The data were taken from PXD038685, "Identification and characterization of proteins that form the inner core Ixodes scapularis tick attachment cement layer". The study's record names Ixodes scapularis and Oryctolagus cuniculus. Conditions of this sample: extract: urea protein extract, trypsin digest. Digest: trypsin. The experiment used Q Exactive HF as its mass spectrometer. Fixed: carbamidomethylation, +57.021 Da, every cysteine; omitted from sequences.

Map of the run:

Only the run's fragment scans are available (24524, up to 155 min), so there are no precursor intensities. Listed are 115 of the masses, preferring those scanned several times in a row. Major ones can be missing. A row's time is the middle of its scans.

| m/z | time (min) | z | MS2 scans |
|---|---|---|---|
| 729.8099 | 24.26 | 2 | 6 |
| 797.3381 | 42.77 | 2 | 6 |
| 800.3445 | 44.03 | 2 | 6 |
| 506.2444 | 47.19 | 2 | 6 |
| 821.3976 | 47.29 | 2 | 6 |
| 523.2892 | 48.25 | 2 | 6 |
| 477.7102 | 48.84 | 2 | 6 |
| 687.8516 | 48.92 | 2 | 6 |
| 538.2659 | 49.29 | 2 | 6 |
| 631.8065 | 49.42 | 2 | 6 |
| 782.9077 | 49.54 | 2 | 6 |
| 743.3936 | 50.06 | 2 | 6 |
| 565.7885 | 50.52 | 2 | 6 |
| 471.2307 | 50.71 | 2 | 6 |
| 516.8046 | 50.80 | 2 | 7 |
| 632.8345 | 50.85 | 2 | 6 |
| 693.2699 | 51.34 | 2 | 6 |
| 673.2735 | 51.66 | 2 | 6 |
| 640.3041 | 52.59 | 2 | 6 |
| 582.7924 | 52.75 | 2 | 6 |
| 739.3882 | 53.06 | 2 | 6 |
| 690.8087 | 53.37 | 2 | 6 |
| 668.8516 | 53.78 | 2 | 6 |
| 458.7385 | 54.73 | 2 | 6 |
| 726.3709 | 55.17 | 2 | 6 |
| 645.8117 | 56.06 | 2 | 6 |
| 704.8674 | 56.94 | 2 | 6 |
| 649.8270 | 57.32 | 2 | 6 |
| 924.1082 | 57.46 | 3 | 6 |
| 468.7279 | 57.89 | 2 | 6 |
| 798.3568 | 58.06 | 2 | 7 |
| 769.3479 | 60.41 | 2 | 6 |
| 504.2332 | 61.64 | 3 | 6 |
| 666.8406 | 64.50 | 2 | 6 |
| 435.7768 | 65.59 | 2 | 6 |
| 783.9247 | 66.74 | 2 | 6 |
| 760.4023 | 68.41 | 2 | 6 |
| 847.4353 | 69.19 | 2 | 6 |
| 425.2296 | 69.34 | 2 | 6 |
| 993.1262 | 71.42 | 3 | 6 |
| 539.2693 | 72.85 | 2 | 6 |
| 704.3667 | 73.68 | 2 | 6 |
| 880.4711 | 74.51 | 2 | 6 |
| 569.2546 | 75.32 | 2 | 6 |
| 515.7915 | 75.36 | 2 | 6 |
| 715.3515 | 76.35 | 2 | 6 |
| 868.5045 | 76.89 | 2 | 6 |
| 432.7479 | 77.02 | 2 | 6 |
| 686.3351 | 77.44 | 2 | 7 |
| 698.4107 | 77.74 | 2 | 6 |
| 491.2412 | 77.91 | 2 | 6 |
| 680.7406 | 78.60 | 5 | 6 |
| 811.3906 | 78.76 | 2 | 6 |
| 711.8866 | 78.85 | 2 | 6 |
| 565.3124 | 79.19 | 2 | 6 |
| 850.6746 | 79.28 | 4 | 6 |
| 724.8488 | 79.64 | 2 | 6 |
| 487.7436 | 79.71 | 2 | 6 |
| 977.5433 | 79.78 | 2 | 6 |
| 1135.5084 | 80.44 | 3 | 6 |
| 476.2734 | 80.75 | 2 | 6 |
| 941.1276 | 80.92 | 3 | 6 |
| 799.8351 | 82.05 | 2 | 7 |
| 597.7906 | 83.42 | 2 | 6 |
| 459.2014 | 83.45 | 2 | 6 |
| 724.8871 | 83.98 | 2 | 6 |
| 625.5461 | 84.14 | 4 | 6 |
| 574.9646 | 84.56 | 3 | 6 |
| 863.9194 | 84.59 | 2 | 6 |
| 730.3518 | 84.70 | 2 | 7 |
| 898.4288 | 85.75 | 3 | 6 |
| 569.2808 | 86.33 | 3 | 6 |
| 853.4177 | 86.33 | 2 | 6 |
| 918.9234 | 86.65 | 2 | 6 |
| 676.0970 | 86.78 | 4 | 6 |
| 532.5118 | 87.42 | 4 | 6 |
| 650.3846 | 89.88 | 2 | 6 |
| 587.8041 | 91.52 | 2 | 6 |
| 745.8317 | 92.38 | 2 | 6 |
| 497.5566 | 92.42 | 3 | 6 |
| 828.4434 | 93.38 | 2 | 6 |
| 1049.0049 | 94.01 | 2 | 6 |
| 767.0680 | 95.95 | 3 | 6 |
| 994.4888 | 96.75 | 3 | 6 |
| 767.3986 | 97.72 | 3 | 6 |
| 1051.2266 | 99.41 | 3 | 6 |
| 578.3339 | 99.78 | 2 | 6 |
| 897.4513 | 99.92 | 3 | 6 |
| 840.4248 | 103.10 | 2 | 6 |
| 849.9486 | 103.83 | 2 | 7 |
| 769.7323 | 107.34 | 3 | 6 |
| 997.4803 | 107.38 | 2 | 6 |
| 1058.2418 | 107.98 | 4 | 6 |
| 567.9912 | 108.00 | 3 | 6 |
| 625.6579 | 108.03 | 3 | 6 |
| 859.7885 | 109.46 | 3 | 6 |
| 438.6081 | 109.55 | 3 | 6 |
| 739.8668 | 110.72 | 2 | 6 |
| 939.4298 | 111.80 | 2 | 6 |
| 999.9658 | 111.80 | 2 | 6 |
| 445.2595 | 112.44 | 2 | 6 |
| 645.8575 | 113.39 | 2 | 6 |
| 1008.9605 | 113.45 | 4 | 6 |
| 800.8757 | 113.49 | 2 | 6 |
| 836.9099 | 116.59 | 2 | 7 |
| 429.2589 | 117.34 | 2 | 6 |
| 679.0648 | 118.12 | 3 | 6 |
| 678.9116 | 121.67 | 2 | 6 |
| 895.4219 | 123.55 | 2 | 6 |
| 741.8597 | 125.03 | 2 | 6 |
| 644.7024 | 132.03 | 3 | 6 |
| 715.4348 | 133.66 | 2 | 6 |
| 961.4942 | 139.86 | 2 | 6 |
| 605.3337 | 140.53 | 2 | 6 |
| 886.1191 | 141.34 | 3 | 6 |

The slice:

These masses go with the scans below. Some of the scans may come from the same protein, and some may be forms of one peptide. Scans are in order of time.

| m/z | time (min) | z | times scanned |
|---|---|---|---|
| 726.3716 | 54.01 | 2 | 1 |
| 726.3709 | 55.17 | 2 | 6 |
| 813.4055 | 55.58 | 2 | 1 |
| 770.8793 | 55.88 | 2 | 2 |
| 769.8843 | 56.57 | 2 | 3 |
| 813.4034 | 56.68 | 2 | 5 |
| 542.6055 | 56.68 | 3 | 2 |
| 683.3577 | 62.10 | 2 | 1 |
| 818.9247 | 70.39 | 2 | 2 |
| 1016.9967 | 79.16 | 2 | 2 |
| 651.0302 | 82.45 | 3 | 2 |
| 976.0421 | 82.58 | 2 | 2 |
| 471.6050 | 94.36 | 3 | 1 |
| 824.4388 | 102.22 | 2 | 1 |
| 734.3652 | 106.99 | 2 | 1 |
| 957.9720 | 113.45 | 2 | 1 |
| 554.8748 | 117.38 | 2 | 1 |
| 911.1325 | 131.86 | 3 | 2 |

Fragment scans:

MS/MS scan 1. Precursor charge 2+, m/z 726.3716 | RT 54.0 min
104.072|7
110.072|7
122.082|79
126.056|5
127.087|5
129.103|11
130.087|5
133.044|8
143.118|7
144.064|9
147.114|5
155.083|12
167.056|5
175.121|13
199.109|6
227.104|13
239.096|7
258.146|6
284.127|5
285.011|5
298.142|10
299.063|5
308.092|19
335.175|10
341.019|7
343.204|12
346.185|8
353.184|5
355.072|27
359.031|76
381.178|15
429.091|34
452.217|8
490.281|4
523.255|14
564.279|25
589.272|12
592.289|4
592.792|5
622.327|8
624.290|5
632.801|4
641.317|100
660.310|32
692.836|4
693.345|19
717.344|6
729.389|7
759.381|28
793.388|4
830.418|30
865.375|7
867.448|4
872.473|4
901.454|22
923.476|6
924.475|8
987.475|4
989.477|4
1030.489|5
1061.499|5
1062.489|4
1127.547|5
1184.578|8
Peaks accounted for:
175.121  y1+ +R
346.185  y3+ +GN
589.272  y5+ +NE
660.310  y6+ +A
759.381  y7+ +V
830.418  y8+ +A
901.454  y9+ +A
1030.489  y10+ +E
1127.547  y11+ +P
564.279  y11++
1184.578  y12+ +G
592.792  y12++
641.317  y13++ +P
622.327  b7+
632.801  y13-NH3++
143.118  a2+
284.127  internal GPE
298.142  internal PEA
381.178  internal PGPE
452.217  internal PGPEA
523.255  internal PGPEAA
Top candidate: AVPGPEAAVANEGNR - very strong, 99%
From: Cuticular protein, putative (8026846, B7PA48)

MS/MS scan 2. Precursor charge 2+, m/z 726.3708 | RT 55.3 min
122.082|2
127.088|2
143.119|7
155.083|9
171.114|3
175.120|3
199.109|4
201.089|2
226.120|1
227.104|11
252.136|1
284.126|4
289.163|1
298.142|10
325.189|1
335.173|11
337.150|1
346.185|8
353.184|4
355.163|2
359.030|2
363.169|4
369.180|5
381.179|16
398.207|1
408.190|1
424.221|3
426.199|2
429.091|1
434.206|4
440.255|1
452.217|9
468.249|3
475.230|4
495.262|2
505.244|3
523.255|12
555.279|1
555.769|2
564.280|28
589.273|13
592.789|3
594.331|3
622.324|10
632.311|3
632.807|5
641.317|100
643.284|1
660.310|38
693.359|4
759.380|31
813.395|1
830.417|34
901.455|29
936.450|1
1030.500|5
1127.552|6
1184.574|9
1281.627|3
Same precursor as scan 1. The peaks in common include scan 1's y8+, y9+, y10+, y11+, y11++, y12+, y12++ and y13++.
Peaks accounted for:
175.120  y1+ +R
289.163  y2+ +N
346.185  y3+ +G
475.230  y4+ +E
589.273  y5+ +N
660.310  y6+ +A
759.380  y7+ +V
830.417  y8+ +A
901.455  y9+ +A
1030.500  y10+ +E
1127.552  y11+ +P
564.280  y11++
1184.574  y12+ +G
592.789  y12++
1281.627  y13+ +P
641.317  y13++
171.114  b2+ +AV
325.189  b4+ +PG
622.324  b7+ +PEA
693.359  b8+ +A
643.284  y6-NH3+
813.395  y8-NH3+
555.279  y11-H2O++
555.769  y11-NH3++
632.311  y13-H2O++
632.807  y13-NH3++
143.119  a2+
594.331  a7+
127.088  internal PG-CO
155.083  internal PG
199.109  internal PE-CO
201.089  internal EA
227.104  internal PE
252.136  internal PGP
284.126  internal GPE
298.142  internal PEA
355.163  internal GPEA
369.180  internal PEAA
381.179  internal PGPE
452.217  internal PGPEA
468.249  internal PEAAV
523.255  internal PGPEAA
Top candidate: AVPGPEAAVANEGNR - very strong, 99%
From: Cuticular protein, putative (8026846, B7PA48)

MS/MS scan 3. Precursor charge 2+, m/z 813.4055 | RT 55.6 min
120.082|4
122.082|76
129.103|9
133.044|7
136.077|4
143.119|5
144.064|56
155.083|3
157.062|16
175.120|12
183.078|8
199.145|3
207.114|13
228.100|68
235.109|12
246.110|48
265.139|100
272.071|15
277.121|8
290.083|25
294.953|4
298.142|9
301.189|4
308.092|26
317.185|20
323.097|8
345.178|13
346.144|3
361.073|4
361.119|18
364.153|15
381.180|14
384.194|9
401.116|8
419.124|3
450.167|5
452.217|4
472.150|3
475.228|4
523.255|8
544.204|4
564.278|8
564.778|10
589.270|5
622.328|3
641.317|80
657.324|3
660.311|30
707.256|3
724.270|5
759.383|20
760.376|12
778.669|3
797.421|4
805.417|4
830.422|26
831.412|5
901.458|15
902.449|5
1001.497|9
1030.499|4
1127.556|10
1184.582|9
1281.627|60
Against scan 1, this peptide measures about 174.07 Da heavier. Recurring here: scan 1's y7+, y8+, y9+, y10+, y11+, y11++, y12+ and y13++.
Peaks accounted for:
175.120  y1+ +R
475.228  y4+ +EGN
589.270  y5+ +N
660.311  y6+ +A
759.383  y7+ +V
830.422  y8+ +A
901.458  y9+ +A
1030.499  y10+ +E
1127.556  y11+ +P
564.278  y11++
1184.582  y12+ +G
1281.627  y13+ +P
641.317  y13++
246.110  b3+ +SSA
345.178  b4+ +V
157.062  b2-H2O+
228.100  b3-H2O+
317.185  a4+
155.083  internal PG
298.142  internal PEA
381.180  internal PGPE
452.217  internal PGPEA
523.255  internal PGPEAA
564.778  y11++ isotope
Top candidate: SSAVPGPEAAVANEGNR - very strong, 99%
From: Cuticular protein, putative (8026846, B7PA48)

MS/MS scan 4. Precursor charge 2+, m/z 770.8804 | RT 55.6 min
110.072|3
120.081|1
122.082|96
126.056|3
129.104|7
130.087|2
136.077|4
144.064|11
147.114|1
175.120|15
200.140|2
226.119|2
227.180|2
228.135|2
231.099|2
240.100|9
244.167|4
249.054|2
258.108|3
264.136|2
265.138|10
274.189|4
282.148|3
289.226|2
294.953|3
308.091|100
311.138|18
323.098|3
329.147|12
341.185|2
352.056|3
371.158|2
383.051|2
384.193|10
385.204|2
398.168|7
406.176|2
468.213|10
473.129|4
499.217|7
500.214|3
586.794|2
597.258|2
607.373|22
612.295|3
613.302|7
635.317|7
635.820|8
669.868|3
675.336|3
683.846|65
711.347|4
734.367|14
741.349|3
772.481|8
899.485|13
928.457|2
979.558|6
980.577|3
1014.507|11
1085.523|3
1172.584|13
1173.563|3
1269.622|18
Peaks accounted for:
175.120  y1+ +R
274.189  y2+ +V
607.373  y5+ +PHV
899.485  y7+ +EY
1014.507  y8+ +D
1085.523  y9+ +A
1172.584  y10+ +S
586.794  y10++
1269.622  y11+ +P
635.317  y11++
683.846  y12++ +P
675.336  y12-NH3++
264.136  internal SPP-H2O
282.148  internal SPP
371.158  internal PSAD
468.213  internal PPSAD
597.258  internal PPSADE
110.072  imm H
136.077  imm Y
635.820  y11++ isotope
Top candidate: SSPPSADEYPHVVR - very strong, 99%
From: Putative elongation factor 1-beta (A0A4D5RLE4)

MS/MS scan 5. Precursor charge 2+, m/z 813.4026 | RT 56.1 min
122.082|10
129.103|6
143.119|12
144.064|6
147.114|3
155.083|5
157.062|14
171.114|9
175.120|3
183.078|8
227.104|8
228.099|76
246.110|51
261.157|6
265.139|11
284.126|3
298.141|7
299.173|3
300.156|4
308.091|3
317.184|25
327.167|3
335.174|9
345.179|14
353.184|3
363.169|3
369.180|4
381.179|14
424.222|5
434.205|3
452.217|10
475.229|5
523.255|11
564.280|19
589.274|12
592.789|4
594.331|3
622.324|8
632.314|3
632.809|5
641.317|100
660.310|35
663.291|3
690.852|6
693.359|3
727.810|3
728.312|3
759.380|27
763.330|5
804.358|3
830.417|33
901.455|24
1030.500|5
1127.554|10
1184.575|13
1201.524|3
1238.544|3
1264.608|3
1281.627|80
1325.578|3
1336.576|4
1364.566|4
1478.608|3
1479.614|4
Same precursor as scan 3. Recurring here: scan 3's y8+, y9+, y10+, y11+, y11++, y12+, y13+ and y13++.
Peaks accounted for:
175.120  y1+ +R
475.229  y4+ +EGN
589.274  y5+ +N
660.310  y6+ +A
759.380  y7+ +V
830.417  y8+ +A
901.455  y9+ +A
1030.500  y10+ +E
1127.554  y11+ +P
564.280  y11++
1184.575  y12+ +G
592.789  y12++
1281.627  y13+ +P
641.317  y13++
690.852  y14++ +V
246.110  b3+ +SSA
345.179  b4+ +V
1264.608  y13-NH3+
632.314  y13-H2O++
632.809  y13-NH3++
157.062  b2-H2O+
228.099  b3-H2O+
327.167  b4-H2O+
424.222  b5-H2O+
317.184  a4+
143.119  internal AV-CO
155.083  internal PG
171.114  internal AV
227.104  internal PE
284.126  internal GPE
298.141  internal PEA
369.180  internal PEAA
381.179  internal PGPE
452.217  internal PGPEA
523.255  internal PGPEAA
Top candidate: SSAVPGPEAAVANEGNR - very strong, 99%
From: Cuticular protein, putative (8026846, B7PA48)

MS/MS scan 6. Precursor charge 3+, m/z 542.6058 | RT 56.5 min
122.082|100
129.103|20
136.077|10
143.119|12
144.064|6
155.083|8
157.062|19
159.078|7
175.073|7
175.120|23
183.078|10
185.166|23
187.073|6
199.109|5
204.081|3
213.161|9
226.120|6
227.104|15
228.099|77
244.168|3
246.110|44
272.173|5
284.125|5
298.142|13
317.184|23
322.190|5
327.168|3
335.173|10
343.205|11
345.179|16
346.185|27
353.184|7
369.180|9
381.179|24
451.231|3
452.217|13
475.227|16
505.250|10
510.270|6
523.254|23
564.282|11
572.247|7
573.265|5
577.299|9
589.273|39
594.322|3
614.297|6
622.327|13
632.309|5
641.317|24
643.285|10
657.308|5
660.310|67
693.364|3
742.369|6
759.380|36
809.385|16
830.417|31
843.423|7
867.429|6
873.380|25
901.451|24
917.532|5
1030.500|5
Same neutral mass as scan 3, in a different charge state. Recurring here: that scan's y5+, y6+, y7+, y8+, y9+, y10+, y11++ and y13++.
Peaks accounted for:
175.120  y1+ +R
346.185  y3+ +GN
475.227  y4+ +E
589.273  y5+ +N
660.310  y6+ +A
759.380  y7+ +V
830.417  y8+ +A
901.451  y9+ +A
451.231  y9++
1030.500  y10+ +E
564.282  y11++ +P
641.317  y13++ +PG
175.073  b2+ +SS
246.110  b3+ +A
345.179  b4+ +V
867.429  b10+
572.247  y5-NH3+
643.285  y6-NH3+
632.309  y13-H2O++
157.062  b2-H2O+
228.099  b3-H2O+
327.168  b4-H2O+
317.184  a4+
155.083  internal PG
159.078  internal SA
187.073  internal EG
199.109  internal PE-CO
227.104  internal PE
284.125  internal GPE
298.142  internal PEA
369.180  internal PEAA
381.179  internal PGPE
452.217  internal PGPEA
523.254  internal PGPEAA
Top candidate: SSAVPGPEAAVANEGNR - very strong, 99%
From: Cuticular protein, putative (8026846, B7PA48)

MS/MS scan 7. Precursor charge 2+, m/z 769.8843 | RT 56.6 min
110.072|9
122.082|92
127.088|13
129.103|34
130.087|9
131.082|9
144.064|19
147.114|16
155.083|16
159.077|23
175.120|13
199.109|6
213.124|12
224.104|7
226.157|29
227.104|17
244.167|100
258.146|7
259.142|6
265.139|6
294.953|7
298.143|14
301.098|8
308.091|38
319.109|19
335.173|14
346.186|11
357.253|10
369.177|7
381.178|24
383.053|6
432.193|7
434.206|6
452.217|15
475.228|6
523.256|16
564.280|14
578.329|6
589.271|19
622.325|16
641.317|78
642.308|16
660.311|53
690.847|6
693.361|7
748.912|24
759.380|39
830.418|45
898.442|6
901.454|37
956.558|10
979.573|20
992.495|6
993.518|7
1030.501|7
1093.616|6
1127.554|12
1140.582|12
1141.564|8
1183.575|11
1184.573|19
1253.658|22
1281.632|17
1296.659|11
Against scan 1, this peptide measures about 87.03 Da heavier. Recurring here: scan 1's y7+, y8+, y9+, y10+, y11+, y11++, y12+ and y13++.
Peaks accounted for:
175.120  y1+ +R
346.186  y3+ +GN
475.228  y4+ +E
589.271  y5+ +N
660.311  y6+ +A
759.380  y7+ +V
830.418  y8+ +A
901.454  y9+ +A
1030.501  y10+ +E
1127.554  y11+ +P
564.280  y11++
1184.573  y12+ +G
1281.632  y13+ +P
641.317  y13++
690.847  y14++ +V
159.077  b2+ +SA
258.146  b3+ +V
131.082  a2+
298.143  internal PEA
369.177  internal PEAA
381.178  internal PGPE
452.217  internal PGPEA
523.256  internal PGPEAA
Top candidate: SAVPGPEAAVANEGNR - very strong, 99%
From: Cuticular protein, putative (8026846, B7PA48)

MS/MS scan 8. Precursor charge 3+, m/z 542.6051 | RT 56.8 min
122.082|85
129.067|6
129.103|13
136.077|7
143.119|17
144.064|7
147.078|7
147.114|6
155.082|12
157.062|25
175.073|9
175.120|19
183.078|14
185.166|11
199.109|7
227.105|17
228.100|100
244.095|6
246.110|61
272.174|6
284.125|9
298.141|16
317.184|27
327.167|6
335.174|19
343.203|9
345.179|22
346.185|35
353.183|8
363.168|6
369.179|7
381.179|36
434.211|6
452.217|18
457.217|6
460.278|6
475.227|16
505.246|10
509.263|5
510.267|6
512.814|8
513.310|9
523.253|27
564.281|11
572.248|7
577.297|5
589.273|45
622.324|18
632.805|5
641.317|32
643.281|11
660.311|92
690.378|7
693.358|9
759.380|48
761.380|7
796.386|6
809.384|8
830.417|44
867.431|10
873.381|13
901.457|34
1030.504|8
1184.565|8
The same precursor as scan 6 and at about the same time. The peaks in common include that scan's y5+, y6+, y7+, y8+, y9+, y10+, y11++ and y13++.
Peaks accounted for:
175.120  y1+ +R
346.185  y3+ +GN
475.227  y4+ +E
589.273  y5+ +N
660.311  y6+ +A
759.380  y7+ +V
830.417  y8+ +A
901.457  y9+ +A
1030.504  y10+ +E
564.281  y11++ +P
1184.565  y12+ +G
641.317  y13++ +P
175.073  b2+ +SS
246.110  b3+ +A
345.179  b4+ +V
796.386  b9+
867.431  b10+ +A
457.217  y4-H2O+
572.248  y5-NH3+
643.281  y6-NH3+
632.805  y13-NH3++
761.380  y16-NH3++
157.062  b2-H2O+
228.100  b3-H2O+
327.167  b4-H2O+
147.078  a2+
317.184  a4+
155.082  internal PG
199.109  internal PE-CO
227.105  internal PE
244.095  internal NE
284.125  internal GPE
298.141  internal PEA
369.179  internal PEAA
381.179  internal PGPE
452.217  internal PGPEA
523.253  internal PGPEAA
Top candidate: SSAVPGPEAAVANEGNR - very strong, 99%
From: Cuticular protein, putative (8026846, B7PA48)

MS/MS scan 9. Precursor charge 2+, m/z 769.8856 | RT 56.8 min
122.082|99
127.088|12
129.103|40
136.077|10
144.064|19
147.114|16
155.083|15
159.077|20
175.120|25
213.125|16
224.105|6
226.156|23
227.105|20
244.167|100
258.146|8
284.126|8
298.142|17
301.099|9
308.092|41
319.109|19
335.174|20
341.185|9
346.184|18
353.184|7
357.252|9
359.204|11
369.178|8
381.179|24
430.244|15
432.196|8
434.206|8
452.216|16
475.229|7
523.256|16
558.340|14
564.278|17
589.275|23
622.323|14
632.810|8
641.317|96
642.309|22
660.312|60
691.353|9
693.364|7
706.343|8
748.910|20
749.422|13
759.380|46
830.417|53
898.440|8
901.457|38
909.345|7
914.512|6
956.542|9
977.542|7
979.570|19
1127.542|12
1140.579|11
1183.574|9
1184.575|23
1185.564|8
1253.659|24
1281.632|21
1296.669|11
The same precursor as scan 7 and at about the same time. The peaks in common include scan 7's y7+, y8+, y9+, y11+, y11++, y12+, y13+ and y13++.
Peaks accounted for:
175.120  y1+ +R
346.184  y3+ +GN
475.229  y4+ +E
589.275  y5+ +N
660.312  y6+ +A
759.380  y7+ +V
830.417  y8+ +A
901.457  y9+ +A
1127.542  y11+ +PE
564.278  y11++
1184.575  y12+ +G
1281.632  y13+ +P
641.317  y13++
159.077  b2+ +SA
258.146  b3+ +V
632.810  y13-NH3++
691.353  b8-H2O+
284.126  internal GPE
298.142  internal PEA
369.178  internal PEAA
381.179  internal PGPE
452.216  internal PGPEA
523.256  internal PGPEAA
Top candidate: SAVPGPEAAVANEGNR - very strong, 99%
From: Cuticular protein, putative (8026846, B7PA48)

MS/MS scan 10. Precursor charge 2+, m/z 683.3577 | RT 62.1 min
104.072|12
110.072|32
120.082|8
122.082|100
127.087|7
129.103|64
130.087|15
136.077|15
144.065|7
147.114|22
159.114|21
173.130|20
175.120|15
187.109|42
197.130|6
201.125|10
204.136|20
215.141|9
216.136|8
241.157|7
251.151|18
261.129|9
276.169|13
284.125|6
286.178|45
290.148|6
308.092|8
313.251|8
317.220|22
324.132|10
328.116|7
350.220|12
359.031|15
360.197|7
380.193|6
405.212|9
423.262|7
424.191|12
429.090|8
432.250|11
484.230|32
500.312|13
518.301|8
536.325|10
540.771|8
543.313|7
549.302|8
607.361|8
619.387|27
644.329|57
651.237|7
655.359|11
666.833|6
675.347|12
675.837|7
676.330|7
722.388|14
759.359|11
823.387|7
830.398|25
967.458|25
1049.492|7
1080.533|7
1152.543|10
Peaks accounted for:
147.114  y1+ +K
204.136  y2+ +G
317.220  y3+ +L
432.250  y4+ +D
644.329  y6+ +PD
759.359  y7+ +D
830.398  y8+ +A
967.458  y9+ +H
484.230  y9++
1080.533  y10+ +I
540.771  y10++
187.109  b2+ +SV
286.178  b3+ +V
536.325  b5+ +IH
607.361  b6+ +A
722.388  b7+ +D
1049.492  b10+ +PDD
129.103  y1-H2O+
130.087  y1-NH3+
159.114  a2+
251.151  internal IH
284.125  internal ADP
324.132  internal HAD
328.116  internal DPD
350.220  internal VIH
110.072  imm H
Top candidate: SVVIHADPDDLGK - very strong, 99%
From: superoxide dismutase (A0A4D5S5U8)

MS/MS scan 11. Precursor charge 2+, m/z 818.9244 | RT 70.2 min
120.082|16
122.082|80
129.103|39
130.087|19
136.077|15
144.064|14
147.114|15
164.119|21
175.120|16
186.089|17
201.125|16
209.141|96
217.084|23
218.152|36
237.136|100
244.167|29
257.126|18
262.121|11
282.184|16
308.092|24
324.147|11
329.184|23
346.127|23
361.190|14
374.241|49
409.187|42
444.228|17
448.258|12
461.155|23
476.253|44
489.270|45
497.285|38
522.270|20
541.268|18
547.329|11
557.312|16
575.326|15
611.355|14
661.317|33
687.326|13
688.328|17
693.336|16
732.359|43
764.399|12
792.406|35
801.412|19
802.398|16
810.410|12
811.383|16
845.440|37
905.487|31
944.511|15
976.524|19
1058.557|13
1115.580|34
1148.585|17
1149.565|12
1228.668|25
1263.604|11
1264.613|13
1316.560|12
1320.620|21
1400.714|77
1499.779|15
Peaks accounted for:
147.114  y1+ +K
218.152  y2+ +A
374.241  y4+ +GV
489.270  y5+ +D
661.317  y7+ +GD
732.359  y8+ +A
845.440  y9+ +I
944.511  y10+ +V
1058.557  y11+ +N
1115.580  y12+ +G
1228.668  y13+ +L
1400.714  y15+ +GD
1499.779  y16+ +V
237.136  b2+ +HV
409.187  b4+ +GD
522.270  b5+ +L
693.336  b7+ +GN
792.406  b8+ +V
905.487  b9+ +I
976.524  b10+ +A
1148.585  b12+ +GD
1263.604  b13+ +D
1320.620  b14+ +G
129.103  y1-H2O+
130.087  y1-NH3+
201.125  y2-NH3+
209.141  a2+
810.410  p-NH3++
1264.613  b13+ isotope
Top candidate: HVGDLGNVIAGDDGVAK - very strong, 99%
From: superoxide dismutase (A0A4D5S5U8)

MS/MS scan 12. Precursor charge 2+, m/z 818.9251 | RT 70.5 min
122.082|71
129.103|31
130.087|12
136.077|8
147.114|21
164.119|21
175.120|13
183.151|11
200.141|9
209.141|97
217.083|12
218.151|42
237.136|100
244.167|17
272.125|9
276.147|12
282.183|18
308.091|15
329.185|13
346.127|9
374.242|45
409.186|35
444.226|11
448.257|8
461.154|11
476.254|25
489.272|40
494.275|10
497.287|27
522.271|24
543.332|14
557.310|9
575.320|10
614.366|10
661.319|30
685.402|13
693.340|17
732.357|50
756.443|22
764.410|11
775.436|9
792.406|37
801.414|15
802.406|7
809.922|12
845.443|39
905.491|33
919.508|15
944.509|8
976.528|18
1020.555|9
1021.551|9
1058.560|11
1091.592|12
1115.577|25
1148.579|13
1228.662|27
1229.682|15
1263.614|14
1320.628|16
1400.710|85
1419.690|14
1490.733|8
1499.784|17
The same precursor as scan 11 and at about the same time. The peaks in common include that scan's y8+, y9+, y10+, y11+, y12+, y13+, y15+ and y16+.
Peaks accounted for:
147.114  y1+ +K
218.151  y2+ +A
374.242  y4+ +GV
489.272  y5+ +D
661.319  y7+ +GD
732.357  y8+ +A
845.443  y9+ +I
944.509  y10+ +V
1058.560  y11+ +N
1115.577  y12+ +G
1228.662  y13+ +L
1400.710  y15+ +GD
1499.784  y16+ +V
237.136  b2+ +HV
409.186  b4+ +GD
522.271  b5+ +L
693.340  b7+ +GN
792.406  b8+ +V
905.491  b9+ +I
976.528  b10+ +A
1148.579  b12+ +GD
1263.614  b13+ +D
1320.628  b14+ +G
1419.690  b15+ +V
1490.733  b16+ +A
129.103  y1-H2O+
130.087  y1-NH3+
200.141  y2-H2O+
276.147  b3-H2O+
209.141  a2+
494.275  a5+
764.410  a8+
809.922  p-H2O++
272.125  internal VGD
Top candidate: HVGDLGNVIAGDDGVAK - very strong, 99%
From: superoxide dismutase (A0A4D5S5U8)

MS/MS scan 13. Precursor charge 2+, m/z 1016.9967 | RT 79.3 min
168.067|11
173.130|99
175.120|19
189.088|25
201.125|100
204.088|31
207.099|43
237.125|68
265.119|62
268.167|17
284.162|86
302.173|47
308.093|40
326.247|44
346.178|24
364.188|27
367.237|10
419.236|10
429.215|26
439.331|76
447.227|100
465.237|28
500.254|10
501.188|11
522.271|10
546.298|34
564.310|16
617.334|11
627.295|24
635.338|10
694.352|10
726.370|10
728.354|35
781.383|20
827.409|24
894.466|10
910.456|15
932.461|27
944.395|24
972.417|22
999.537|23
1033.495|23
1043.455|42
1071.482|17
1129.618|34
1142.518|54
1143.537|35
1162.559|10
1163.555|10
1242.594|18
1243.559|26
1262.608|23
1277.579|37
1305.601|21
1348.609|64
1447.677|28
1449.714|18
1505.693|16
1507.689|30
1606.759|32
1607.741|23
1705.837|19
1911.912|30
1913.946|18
Peaks accounted for: none made
Top candidate: none found

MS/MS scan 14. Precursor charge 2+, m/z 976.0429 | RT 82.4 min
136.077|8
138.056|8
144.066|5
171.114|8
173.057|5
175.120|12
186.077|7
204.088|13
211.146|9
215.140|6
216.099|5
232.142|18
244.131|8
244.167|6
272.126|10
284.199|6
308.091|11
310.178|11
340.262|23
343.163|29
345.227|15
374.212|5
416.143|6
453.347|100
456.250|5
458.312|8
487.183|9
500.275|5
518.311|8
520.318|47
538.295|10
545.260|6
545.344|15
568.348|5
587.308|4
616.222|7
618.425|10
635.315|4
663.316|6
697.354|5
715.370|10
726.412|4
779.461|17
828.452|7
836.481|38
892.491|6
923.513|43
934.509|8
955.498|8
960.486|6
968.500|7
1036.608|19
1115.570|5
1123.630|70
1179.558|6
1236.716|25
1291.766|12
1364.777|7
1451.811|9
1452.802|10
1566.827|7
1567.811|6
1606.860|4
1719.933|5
Peaks accounted for:
175.120  y1+ +R
232.142  y2+ +G
345.227  y3+ +I
458.312  y4+ +I
545.344  y5+ +S
779.461  y7+ +PH
836.481  y8+ +G
923.513  y9+ +S
1123.630  y11+ +SL
1236.716  y12+ +I
1364.777  y13+ +Q
1451.811  y14+ +S
726.412  y14++
1566.827  y15+ +D
171.114  b2+ +VA
284.199  b3+ +I
500.275  b5+ +TD
587.308  b6+ +S
715.370  b7+ +Q
828.452  b8+ +I
1606.860  b16+
1719.933  b17+ +I
697.354  b7-H2O+
215.140  internal IT
216.099  internal SQ
Top candidate: VAITDSQISLSGPHSIIGR - very strong, 99%
From: superoxide dismutase (A0A4D5S5U8)

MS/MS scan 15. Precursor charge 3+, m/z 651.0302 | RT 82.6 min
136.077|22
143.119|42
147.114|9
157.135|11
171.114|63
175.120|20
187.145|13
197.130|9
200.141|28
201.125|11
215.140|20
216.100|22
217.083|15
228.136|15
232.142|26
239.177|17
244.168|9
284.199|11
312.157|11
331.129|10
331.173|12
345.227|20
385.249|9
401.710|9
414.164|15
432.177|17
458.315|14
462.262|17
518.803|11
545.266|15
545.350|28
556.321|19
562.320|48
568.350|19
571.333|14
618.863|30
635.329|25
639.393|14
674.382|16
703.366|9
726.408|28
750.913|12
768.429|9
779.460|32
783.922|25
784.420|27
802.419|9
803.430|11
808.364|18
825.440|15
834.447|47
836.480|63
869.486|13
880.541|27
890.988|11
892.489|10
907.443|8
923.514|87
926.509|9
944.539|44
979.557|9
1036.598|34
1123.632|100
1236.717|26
Same neutral mass as scan 14, at another charge and at about the same time. Recurring here: that scan's y4+, y5+, y7+, y8+, y9+, y11+, y12+ and y14++.
Peaks accounted for:
175.120  y1+ +R
232.142  y2+ +G
345.227  y3+ +I
458.315  y4+ +I
545.350  y5+ +S
779.460  y7+ +PH
836.480  y8+ +G
923.514  y9+ +S
462.262  y9++
1036.598  y10+ +L
518.803  y10++
1123.632  y11+ +S
562.320  y11++
1236.717  y12+ +I
618.863  y12++
726.408  y14++ +SQ
783.922  y15++ +D
834.447  y16++ +T
890.988  y17++ +I
926.509  y18++ +A
171.114  b2+ +VA
284.199  b3+ +I
385.249  b4+ +T
674.382  y13-NH3++
825.440  y16-H2O++
143.119  a2+
187.145  internal IT-CO
197.130  internal IT-H2O
201.125  internal IS
215.140  internal IT
216.100  internal SQ
217.083  internal TD
331.129  internal DSQ
432.177  internal TDSQ
784.420  y15++ isotope
Top candidate: VAITDSQISLSGPHSIIGR - very strong, 99%
From: superoxide dismutase (A0A4D5S5U8)

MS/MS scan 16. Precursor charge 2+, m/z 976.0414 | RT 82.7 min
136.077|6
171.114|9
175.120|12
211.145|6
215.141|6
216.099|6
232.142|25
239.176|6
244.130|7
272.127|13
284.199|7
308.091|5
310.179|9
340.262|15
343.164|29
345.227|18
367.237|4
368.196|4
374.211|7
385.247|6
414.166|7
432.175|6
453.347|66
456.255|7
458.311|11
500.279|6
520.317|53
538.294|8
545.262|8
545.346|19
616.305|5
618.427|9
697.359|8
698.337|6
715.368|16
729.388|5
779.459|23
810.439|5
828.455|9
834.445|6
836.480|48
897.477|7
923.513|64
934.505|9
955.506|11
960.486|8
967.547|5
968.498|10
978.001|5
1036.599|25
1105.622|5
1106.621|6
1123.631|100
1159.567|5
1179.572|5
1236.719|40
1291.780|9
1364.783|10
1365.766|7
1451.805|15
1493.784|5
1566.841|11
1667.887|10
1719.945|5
The same neutral mass as scan 15, at another charge and at about the same time. Recurring here: scan 15's y5+, y7+, y8+, y9+, y10+, y11+, y12+ and y16++.
Peaks accounted for:
175.120  y1+ +R
232.142  y2+ +G
345.227  y3+ +I
458.311  y4+ +I
545.346  y5+ +S
779.459  y7+ +PH
836.480  y8+ +G
923.513  y9+ +S
1036.599  y10+ +L
1123.631  y11+ +S
1236.719  y12+ +I
1364.783  y13+ +Q
1451.805  y14+ +S
1566.841  y15+ +D
1667.887  y16+ +T
834.445  y16++
171.114  b2+ +VA
284.199  b3+ +I
385.247  b4+ +T
500.279  b5+ +D
715.368  b7+ +SQ
828.455  b8+ +I
1493.784  b15+
1719.945  b17+ +II
1105.622  y11-H2O+
367.237  b4-H2O+
697.359  b7-H2O+
698.337  b7-NH3+
810.439  b8-H2O+
897.477  b9-H2O+
215.141  internal IT
216.099  internal SQ
432.175  internal TDSQ
1106.621  y11-H2O+ isotope
Top candidate: VAITDSQISLSGPHSIIGR - very strong, 99%
From: superoxide dismutase (A0A4D5S5U8)

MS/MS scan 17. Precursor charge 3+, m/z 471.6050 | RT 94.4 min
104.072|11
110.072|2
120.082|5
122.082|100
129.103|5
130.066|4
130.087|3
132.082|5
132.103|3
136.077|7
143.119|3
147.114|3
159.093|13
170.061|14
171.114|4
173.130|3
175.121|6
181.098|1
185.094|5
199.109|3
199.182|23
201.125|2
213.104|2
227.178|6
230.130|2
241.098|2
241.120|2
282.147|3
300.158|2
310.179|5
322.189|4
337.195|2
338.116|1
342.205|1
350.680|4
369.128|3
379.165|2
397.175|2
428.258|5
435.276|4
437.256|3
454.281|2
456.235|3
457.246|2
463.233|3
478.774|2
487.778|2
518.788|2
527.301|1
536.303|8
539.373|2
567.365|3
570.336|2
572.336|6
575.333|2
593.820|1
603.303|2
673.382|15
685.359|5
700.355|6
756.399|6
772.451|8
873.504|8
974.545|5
Peaks accounted for:
175.121  y1+ +R
322.189  y2+ +F
435.276  y3+ +I
572.336  y4+ +H
673.382  y5+ +T
337.195  y5++
772.451  y6+ +V
873.504  y7+ +T
437.256  y7++
974.545  y8+ +T
487.778  y8++
536.303  y9++ +P
593.820  y10++ +D
227.178  b2+ +LL
342.205  b3+ +D
478.774  y8-H2O++
527.301  y9-H2O++
199.182  a2+
282.147  internal PTT-H2O
300.158  internal PTT
110.072  imm H
120.082  imm F
Top candidate: LLDPTTVTHIFR - very strong, 99%
From: Proteasome subunit alpha type (8036174, B7Q5F6)

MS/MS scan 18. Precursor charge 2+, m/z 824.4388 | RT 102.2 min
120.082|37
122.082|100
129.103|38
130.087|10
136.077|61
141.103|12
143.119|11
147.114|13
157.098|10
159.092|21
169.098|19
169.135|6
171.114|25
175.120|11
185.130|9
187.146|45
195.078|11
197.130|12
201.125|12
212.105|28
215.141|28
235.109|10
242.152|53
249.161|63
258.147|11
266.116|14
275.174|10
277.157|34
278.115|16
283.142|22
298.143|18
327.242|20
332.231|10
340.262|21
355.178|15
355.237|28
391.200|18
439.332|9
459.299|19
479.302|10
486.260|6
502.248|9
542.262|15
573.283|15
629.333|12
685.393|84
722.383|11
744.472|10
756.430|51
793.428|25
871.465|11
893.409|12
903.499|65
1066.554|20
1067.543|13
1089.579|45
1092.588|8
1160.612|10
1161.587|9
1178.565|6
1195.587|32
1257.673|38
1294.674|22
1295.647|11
Peaks accounted for:
147.114  y1+ +K
275.174  y2+ +Q
459.299  y4+ +AL
685.393  y6+ +PE
756.430  y7+ +A
903.499  y8+ +F
1089.579  y9+ +W
1160.612  y10+ +A
1257.673  y11+ +P
277.157  b2+ +LY
391.200  b3+ +N
129.103  y1-H2O+
130.087  y1-NH3+
258.147  y2-NH3+
542.262  b5-NH3+
249.161  a2+
141.103  internal PA-CO
169.098  internal PA
185.130  internal AL
212.105  internal NP
242.152  internal LQ
278.115  internal YN
283.142  internal NPA
298.143  internal APE
355.178  internal PAW
502.248  internal PAWF
573.283  internal PAWFA
120.082  imm F
136.077  imm Y
159.092  imm W
Top candidate: LYNPAWFAPEALQK - very strong, 99%
From: Tyrosine kinase, putative (8027223, B7PB17)

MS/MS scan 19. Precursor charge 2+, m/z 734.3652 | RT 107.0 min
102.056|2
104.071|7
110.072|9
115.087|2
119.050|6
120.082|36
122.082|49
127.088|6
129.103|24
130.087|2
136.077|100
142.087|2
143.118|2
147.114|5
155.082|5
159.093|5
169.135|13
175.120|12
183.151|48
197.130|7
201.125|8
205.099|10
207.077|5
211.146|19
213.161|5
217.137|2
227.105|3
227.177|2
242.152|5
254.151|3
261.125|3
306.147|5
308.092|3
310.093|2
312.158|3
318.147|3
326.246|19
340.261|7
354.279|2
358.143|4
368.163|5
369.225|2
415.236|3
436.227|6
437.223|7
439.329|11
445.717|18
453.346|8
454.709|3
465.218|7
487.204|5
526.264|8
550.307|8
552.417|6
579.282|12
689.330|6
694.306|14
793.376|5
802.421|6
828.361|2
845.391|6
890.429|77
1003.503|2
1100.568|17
Peaks accounted for:
175.120  y1+ +R
579.282  y4+ +MLC
694.306  y5+ +D
793.376  y6+ +V
890.429  y7+ +P
445.717  y7++
1100.568  y9+ +PI
205.099  b2+ +FG
368.163  b3+ +Y
465.218  b4+ +P
437.223  a4+
169.135  internal PV-CO
183.151  internal PI-CO
197.130  internal PV
211.146  internal PI
261.125  internal YP
312.158  internal PVD
318.147  internal GYP
120.082  imm F
136.077  imm Y
Top candidate: FGYPIPVDMLCR - very strong, 99%
From: Proteasome subunit alpha type (8036174, B7Q5F6)

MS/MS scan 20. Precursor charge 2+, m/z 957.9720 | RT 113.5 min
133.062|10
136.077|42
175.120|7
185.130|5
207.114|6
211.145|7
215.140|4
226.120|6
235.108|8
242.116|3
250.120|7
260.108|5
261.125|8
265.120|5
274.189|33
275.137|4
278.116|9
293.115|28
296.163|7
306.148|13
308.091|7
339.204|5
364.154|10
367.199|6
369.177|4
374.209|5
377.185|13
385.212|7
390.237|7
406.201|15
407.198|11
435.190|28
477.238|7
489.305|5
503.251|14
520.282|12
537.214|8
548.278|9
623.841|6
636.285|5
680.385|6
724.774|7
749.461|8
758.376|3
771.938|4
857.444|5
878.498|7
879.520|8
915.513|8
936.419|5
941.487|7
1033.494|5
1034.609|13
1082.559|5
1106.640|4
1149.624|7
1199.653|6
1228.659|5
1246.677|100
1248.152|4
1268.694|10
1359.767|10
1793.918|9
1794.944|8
Peaks accounted for: none made
Top candidate: unidentified

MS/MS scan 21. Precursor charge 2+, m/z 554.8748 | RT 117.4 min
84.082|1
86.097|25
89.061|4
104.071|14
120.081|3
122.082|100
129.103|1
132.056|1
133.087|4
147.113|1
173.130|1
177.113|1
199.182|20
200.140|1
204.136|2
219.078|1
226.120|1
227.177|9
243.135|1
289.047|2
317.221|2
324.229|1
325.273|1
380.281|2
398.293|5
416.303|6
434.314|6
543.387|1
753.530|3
Peaks accounted for:
147.113  y1+ +K
204.136  y2+ +G
317.221  y3+ +L
543.387  y5+ +LL
753.530  y7+ +PI
227.177  b2+ +LL
129.103  y1-H2O+
199.182  a2+
324.229  internal PIL
84.082  imm K-NH3
86.097  imm L/I
Top candidate: LLEPILLLGK - very strong, 99%
From: Small ribosomal subunit protein uS9 (A0A4D5RLJ6)

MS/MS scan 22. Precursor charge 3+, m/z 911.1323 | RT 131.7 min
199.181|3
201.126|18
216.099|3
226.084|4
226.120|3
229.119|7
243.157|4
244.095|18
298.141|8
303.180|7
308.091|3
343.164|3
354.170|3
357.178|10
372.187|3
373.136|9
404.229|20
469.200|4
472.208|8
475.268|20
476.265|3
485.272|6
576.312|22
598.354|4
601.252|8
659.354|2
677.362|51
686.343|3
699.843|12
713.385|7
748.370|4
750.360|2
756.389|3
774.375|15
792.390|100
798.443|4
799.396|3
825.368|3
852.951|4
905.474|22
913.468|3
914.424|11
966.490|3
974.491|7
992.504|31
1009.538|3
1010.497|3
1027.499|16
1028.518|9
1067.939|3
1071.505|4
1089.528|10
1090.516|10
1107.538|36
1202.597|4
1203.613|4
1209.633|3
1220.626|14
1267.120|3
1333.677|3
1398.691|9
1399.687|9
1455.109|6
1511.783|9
Peaks accounted for:
303.180  y2+ +QR
404.229  y3+ +T
475.268  y4+ +A
576.312  y5+ +T
677.362  y6+ +T
792.390  y7+ +D
905.474  y8+ +L
992.504  y9+ +S
1107.538  y10+ +D
1220.626  y11+ +L
852.951  y15++
1009.538  y18++ +EAL
229.119  b2+ +DL
343.164  b3+ +N
472.208  b4+ +E
601.252  b5+ +E
914.424  b8+ +LEA
1027.499  b9+ +L
1398.691  b12+ +KNE
699.843  b12++
1511.783  b13+ +L
756.389  b13++
659.354  y6-H2O+
774.375  y7-H2O+
974.491  y9-H2O+
1089.528  y10-H2O+
1090.516  y10-NH3+
1202.597  y11-H2O+
1203.613  y11-NH3+
825.368  b7-H2O+
201.126  a2+
216.099  internal NE-CO
226.084  internal NE-H2O
244.095  internal NE
357.178  internal LNE
373.136  internal NEE
485.272  internal LKNE
1399.687  b12+ isotope
Top candidate: DLNEELEALKNELLDSLDTTATQR - very strong, 99%
From: Putative myosin class i heavy chain (A0A4D5RYH1)

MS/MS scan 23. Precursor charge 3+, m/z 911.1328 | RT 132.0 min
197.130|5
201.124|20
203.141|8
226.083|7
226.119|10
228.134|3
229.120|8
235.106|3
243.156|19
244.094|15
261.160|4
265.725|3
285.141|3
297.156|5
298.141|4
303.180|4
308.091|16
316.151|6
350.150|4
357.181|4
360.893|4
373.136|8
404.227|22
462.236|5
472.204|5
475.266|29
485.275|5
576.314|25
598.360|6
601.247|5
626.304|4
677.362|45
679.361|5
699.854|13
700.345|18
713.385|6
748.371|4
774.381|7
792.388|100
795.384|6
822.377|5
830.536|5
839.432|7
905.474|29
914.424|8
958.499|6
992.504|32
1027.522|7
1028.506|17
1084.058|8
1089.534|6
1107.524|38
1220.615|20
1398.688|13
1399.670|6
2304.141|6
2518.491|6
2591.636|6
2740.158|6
Same precursor as scan 22 and at about the same time. The peaks in common include scan 22's y4+, y5+, y6+, y7+, y8+, y9+, y10+ and y11+.
Peaks accounted for:
303.180  y2+ +QR
404.227  y3+ +T
475.266  y4+ +A
576.314  y5+ +T
677.362  y6+ +T
792.388  y7+ +D
905.474  y8+ +L
992.504  y9+ +S
1107.524  y10+ +D
1220.615  y11+ +L
229.120  b2+ +DL
472.204  b4+ +NE
601.247  b5+ +E
914.424  b8+ +LEA
1398.688  b12+
699.854  b12++
774.381  y7-H2O+
1089.534  y10-H2O+
201.124  a2+
226.083  internal NE-H2O
228.134  internal LN
244.094  internal NE
298.141  internal LDS-H2O
316.151  internal LDS
357.181  internal LNE
373.136  internal NEE
485.275  internal LKNE
Top candidate: DLNEELEALKNELLDSLDTTATQR - very strong, 99%
From: Putative myosin class i heavy chain (A0A4D5RYH1)

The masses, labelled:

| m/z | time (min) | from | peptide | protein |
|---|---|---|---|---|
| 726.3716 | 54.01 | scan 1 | AVPGPEAAVANEGNR | Cuticular protein, putative (B7PA48) |
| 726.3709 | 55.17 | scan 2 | AVPGPEAAVANEGNR | Cuticular protein, putative (B7PA48) |
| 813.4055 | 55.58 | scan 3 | SSAVPGPEAAVANEGNR | Cuticular protein, putative (B7PA48) |
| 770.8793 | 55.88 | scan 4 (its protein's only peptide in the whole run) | SSPPSADEYPHVVR | Putative elongation factor 1-beta (A0A4D5RLE4) (rests on one peptide) |
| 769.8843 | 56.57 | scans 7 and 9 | SAVPGPEAAVANEGNR | Cuticular protein, putative (B7PA48) |
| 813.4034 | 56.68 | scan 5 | SSAVPGPEAAVANEGNR | Cuticular protein, putative (B7PA48) |
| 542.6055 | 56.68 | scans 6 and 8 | SSAVPGPEAAVANEGNR | Cuticular protein, putative (B7PA48) |
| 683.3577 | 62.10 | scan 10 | SVVIHADPDDLGK | superoxide dismutase (A0A4D5S5U8) |
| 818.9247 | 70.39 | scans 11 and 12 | HVGDLGNVIAGDDGVAK | superoxide dismutase (A0A4D5S5U8) |
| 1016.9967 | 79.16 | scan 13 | unknown | - |
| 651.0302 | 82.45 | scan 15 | VAITDSQISLSGPHSIIGR | superoxide dismutase (A0A4D5S5U8) |
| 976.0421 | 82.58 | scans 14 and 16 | VAITDSQISLSGPHSIIGR | superoxide dismutase (A0A4D5S5U8) |
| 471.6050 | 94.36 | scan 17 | LLDPTTVTHIFR | Proteasome subunit alpha type (B7Q5F6) |
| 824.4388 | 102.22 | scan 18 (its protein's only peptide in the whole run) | LYNPAWFAPEALQK | Tyrosine kinase, putative (B7PB17) (rests on one peptide) |
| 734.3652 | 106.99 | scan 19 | FGYPIPVDMLCR | Proteasome subunit alpha type (B7Q5F6) |
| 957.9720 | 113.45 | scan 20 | unknown | - |
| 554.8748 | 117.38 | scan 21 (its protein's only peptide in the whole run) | LLEPILLLGK | Small ribosomal subunit protein uS9 (A0A4D5RLJ6) (rests on one peptide) |
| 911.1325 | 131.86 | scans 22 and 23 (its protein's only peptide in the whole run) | DLNEELEALKNELLDSLDTTATQR | Putative myosin class i heavy chain (A0A4D5RYH1) (rests on one peptide) |

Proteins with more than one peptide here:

- Scans 1, 2, 3, 5, 6, 7, 8 and 9: 3 peptides of Cuticular protein, putative (8026846, B7PA48). These scans cover residues 105-121 of its 123 residues.
- Scans 10, 11, 12, 14, 15 and 16: 3 peptides of superoxide dismutase (A0A4D5S5U8). These scans cover residues 86-134 of its 159 residues.
- Scans 17 and 19: 2 peptides of Proteasome subunit alpha type (8036174, B7Q5F6). These scans cover residues 60-71 and 105-116 of its 246 residues.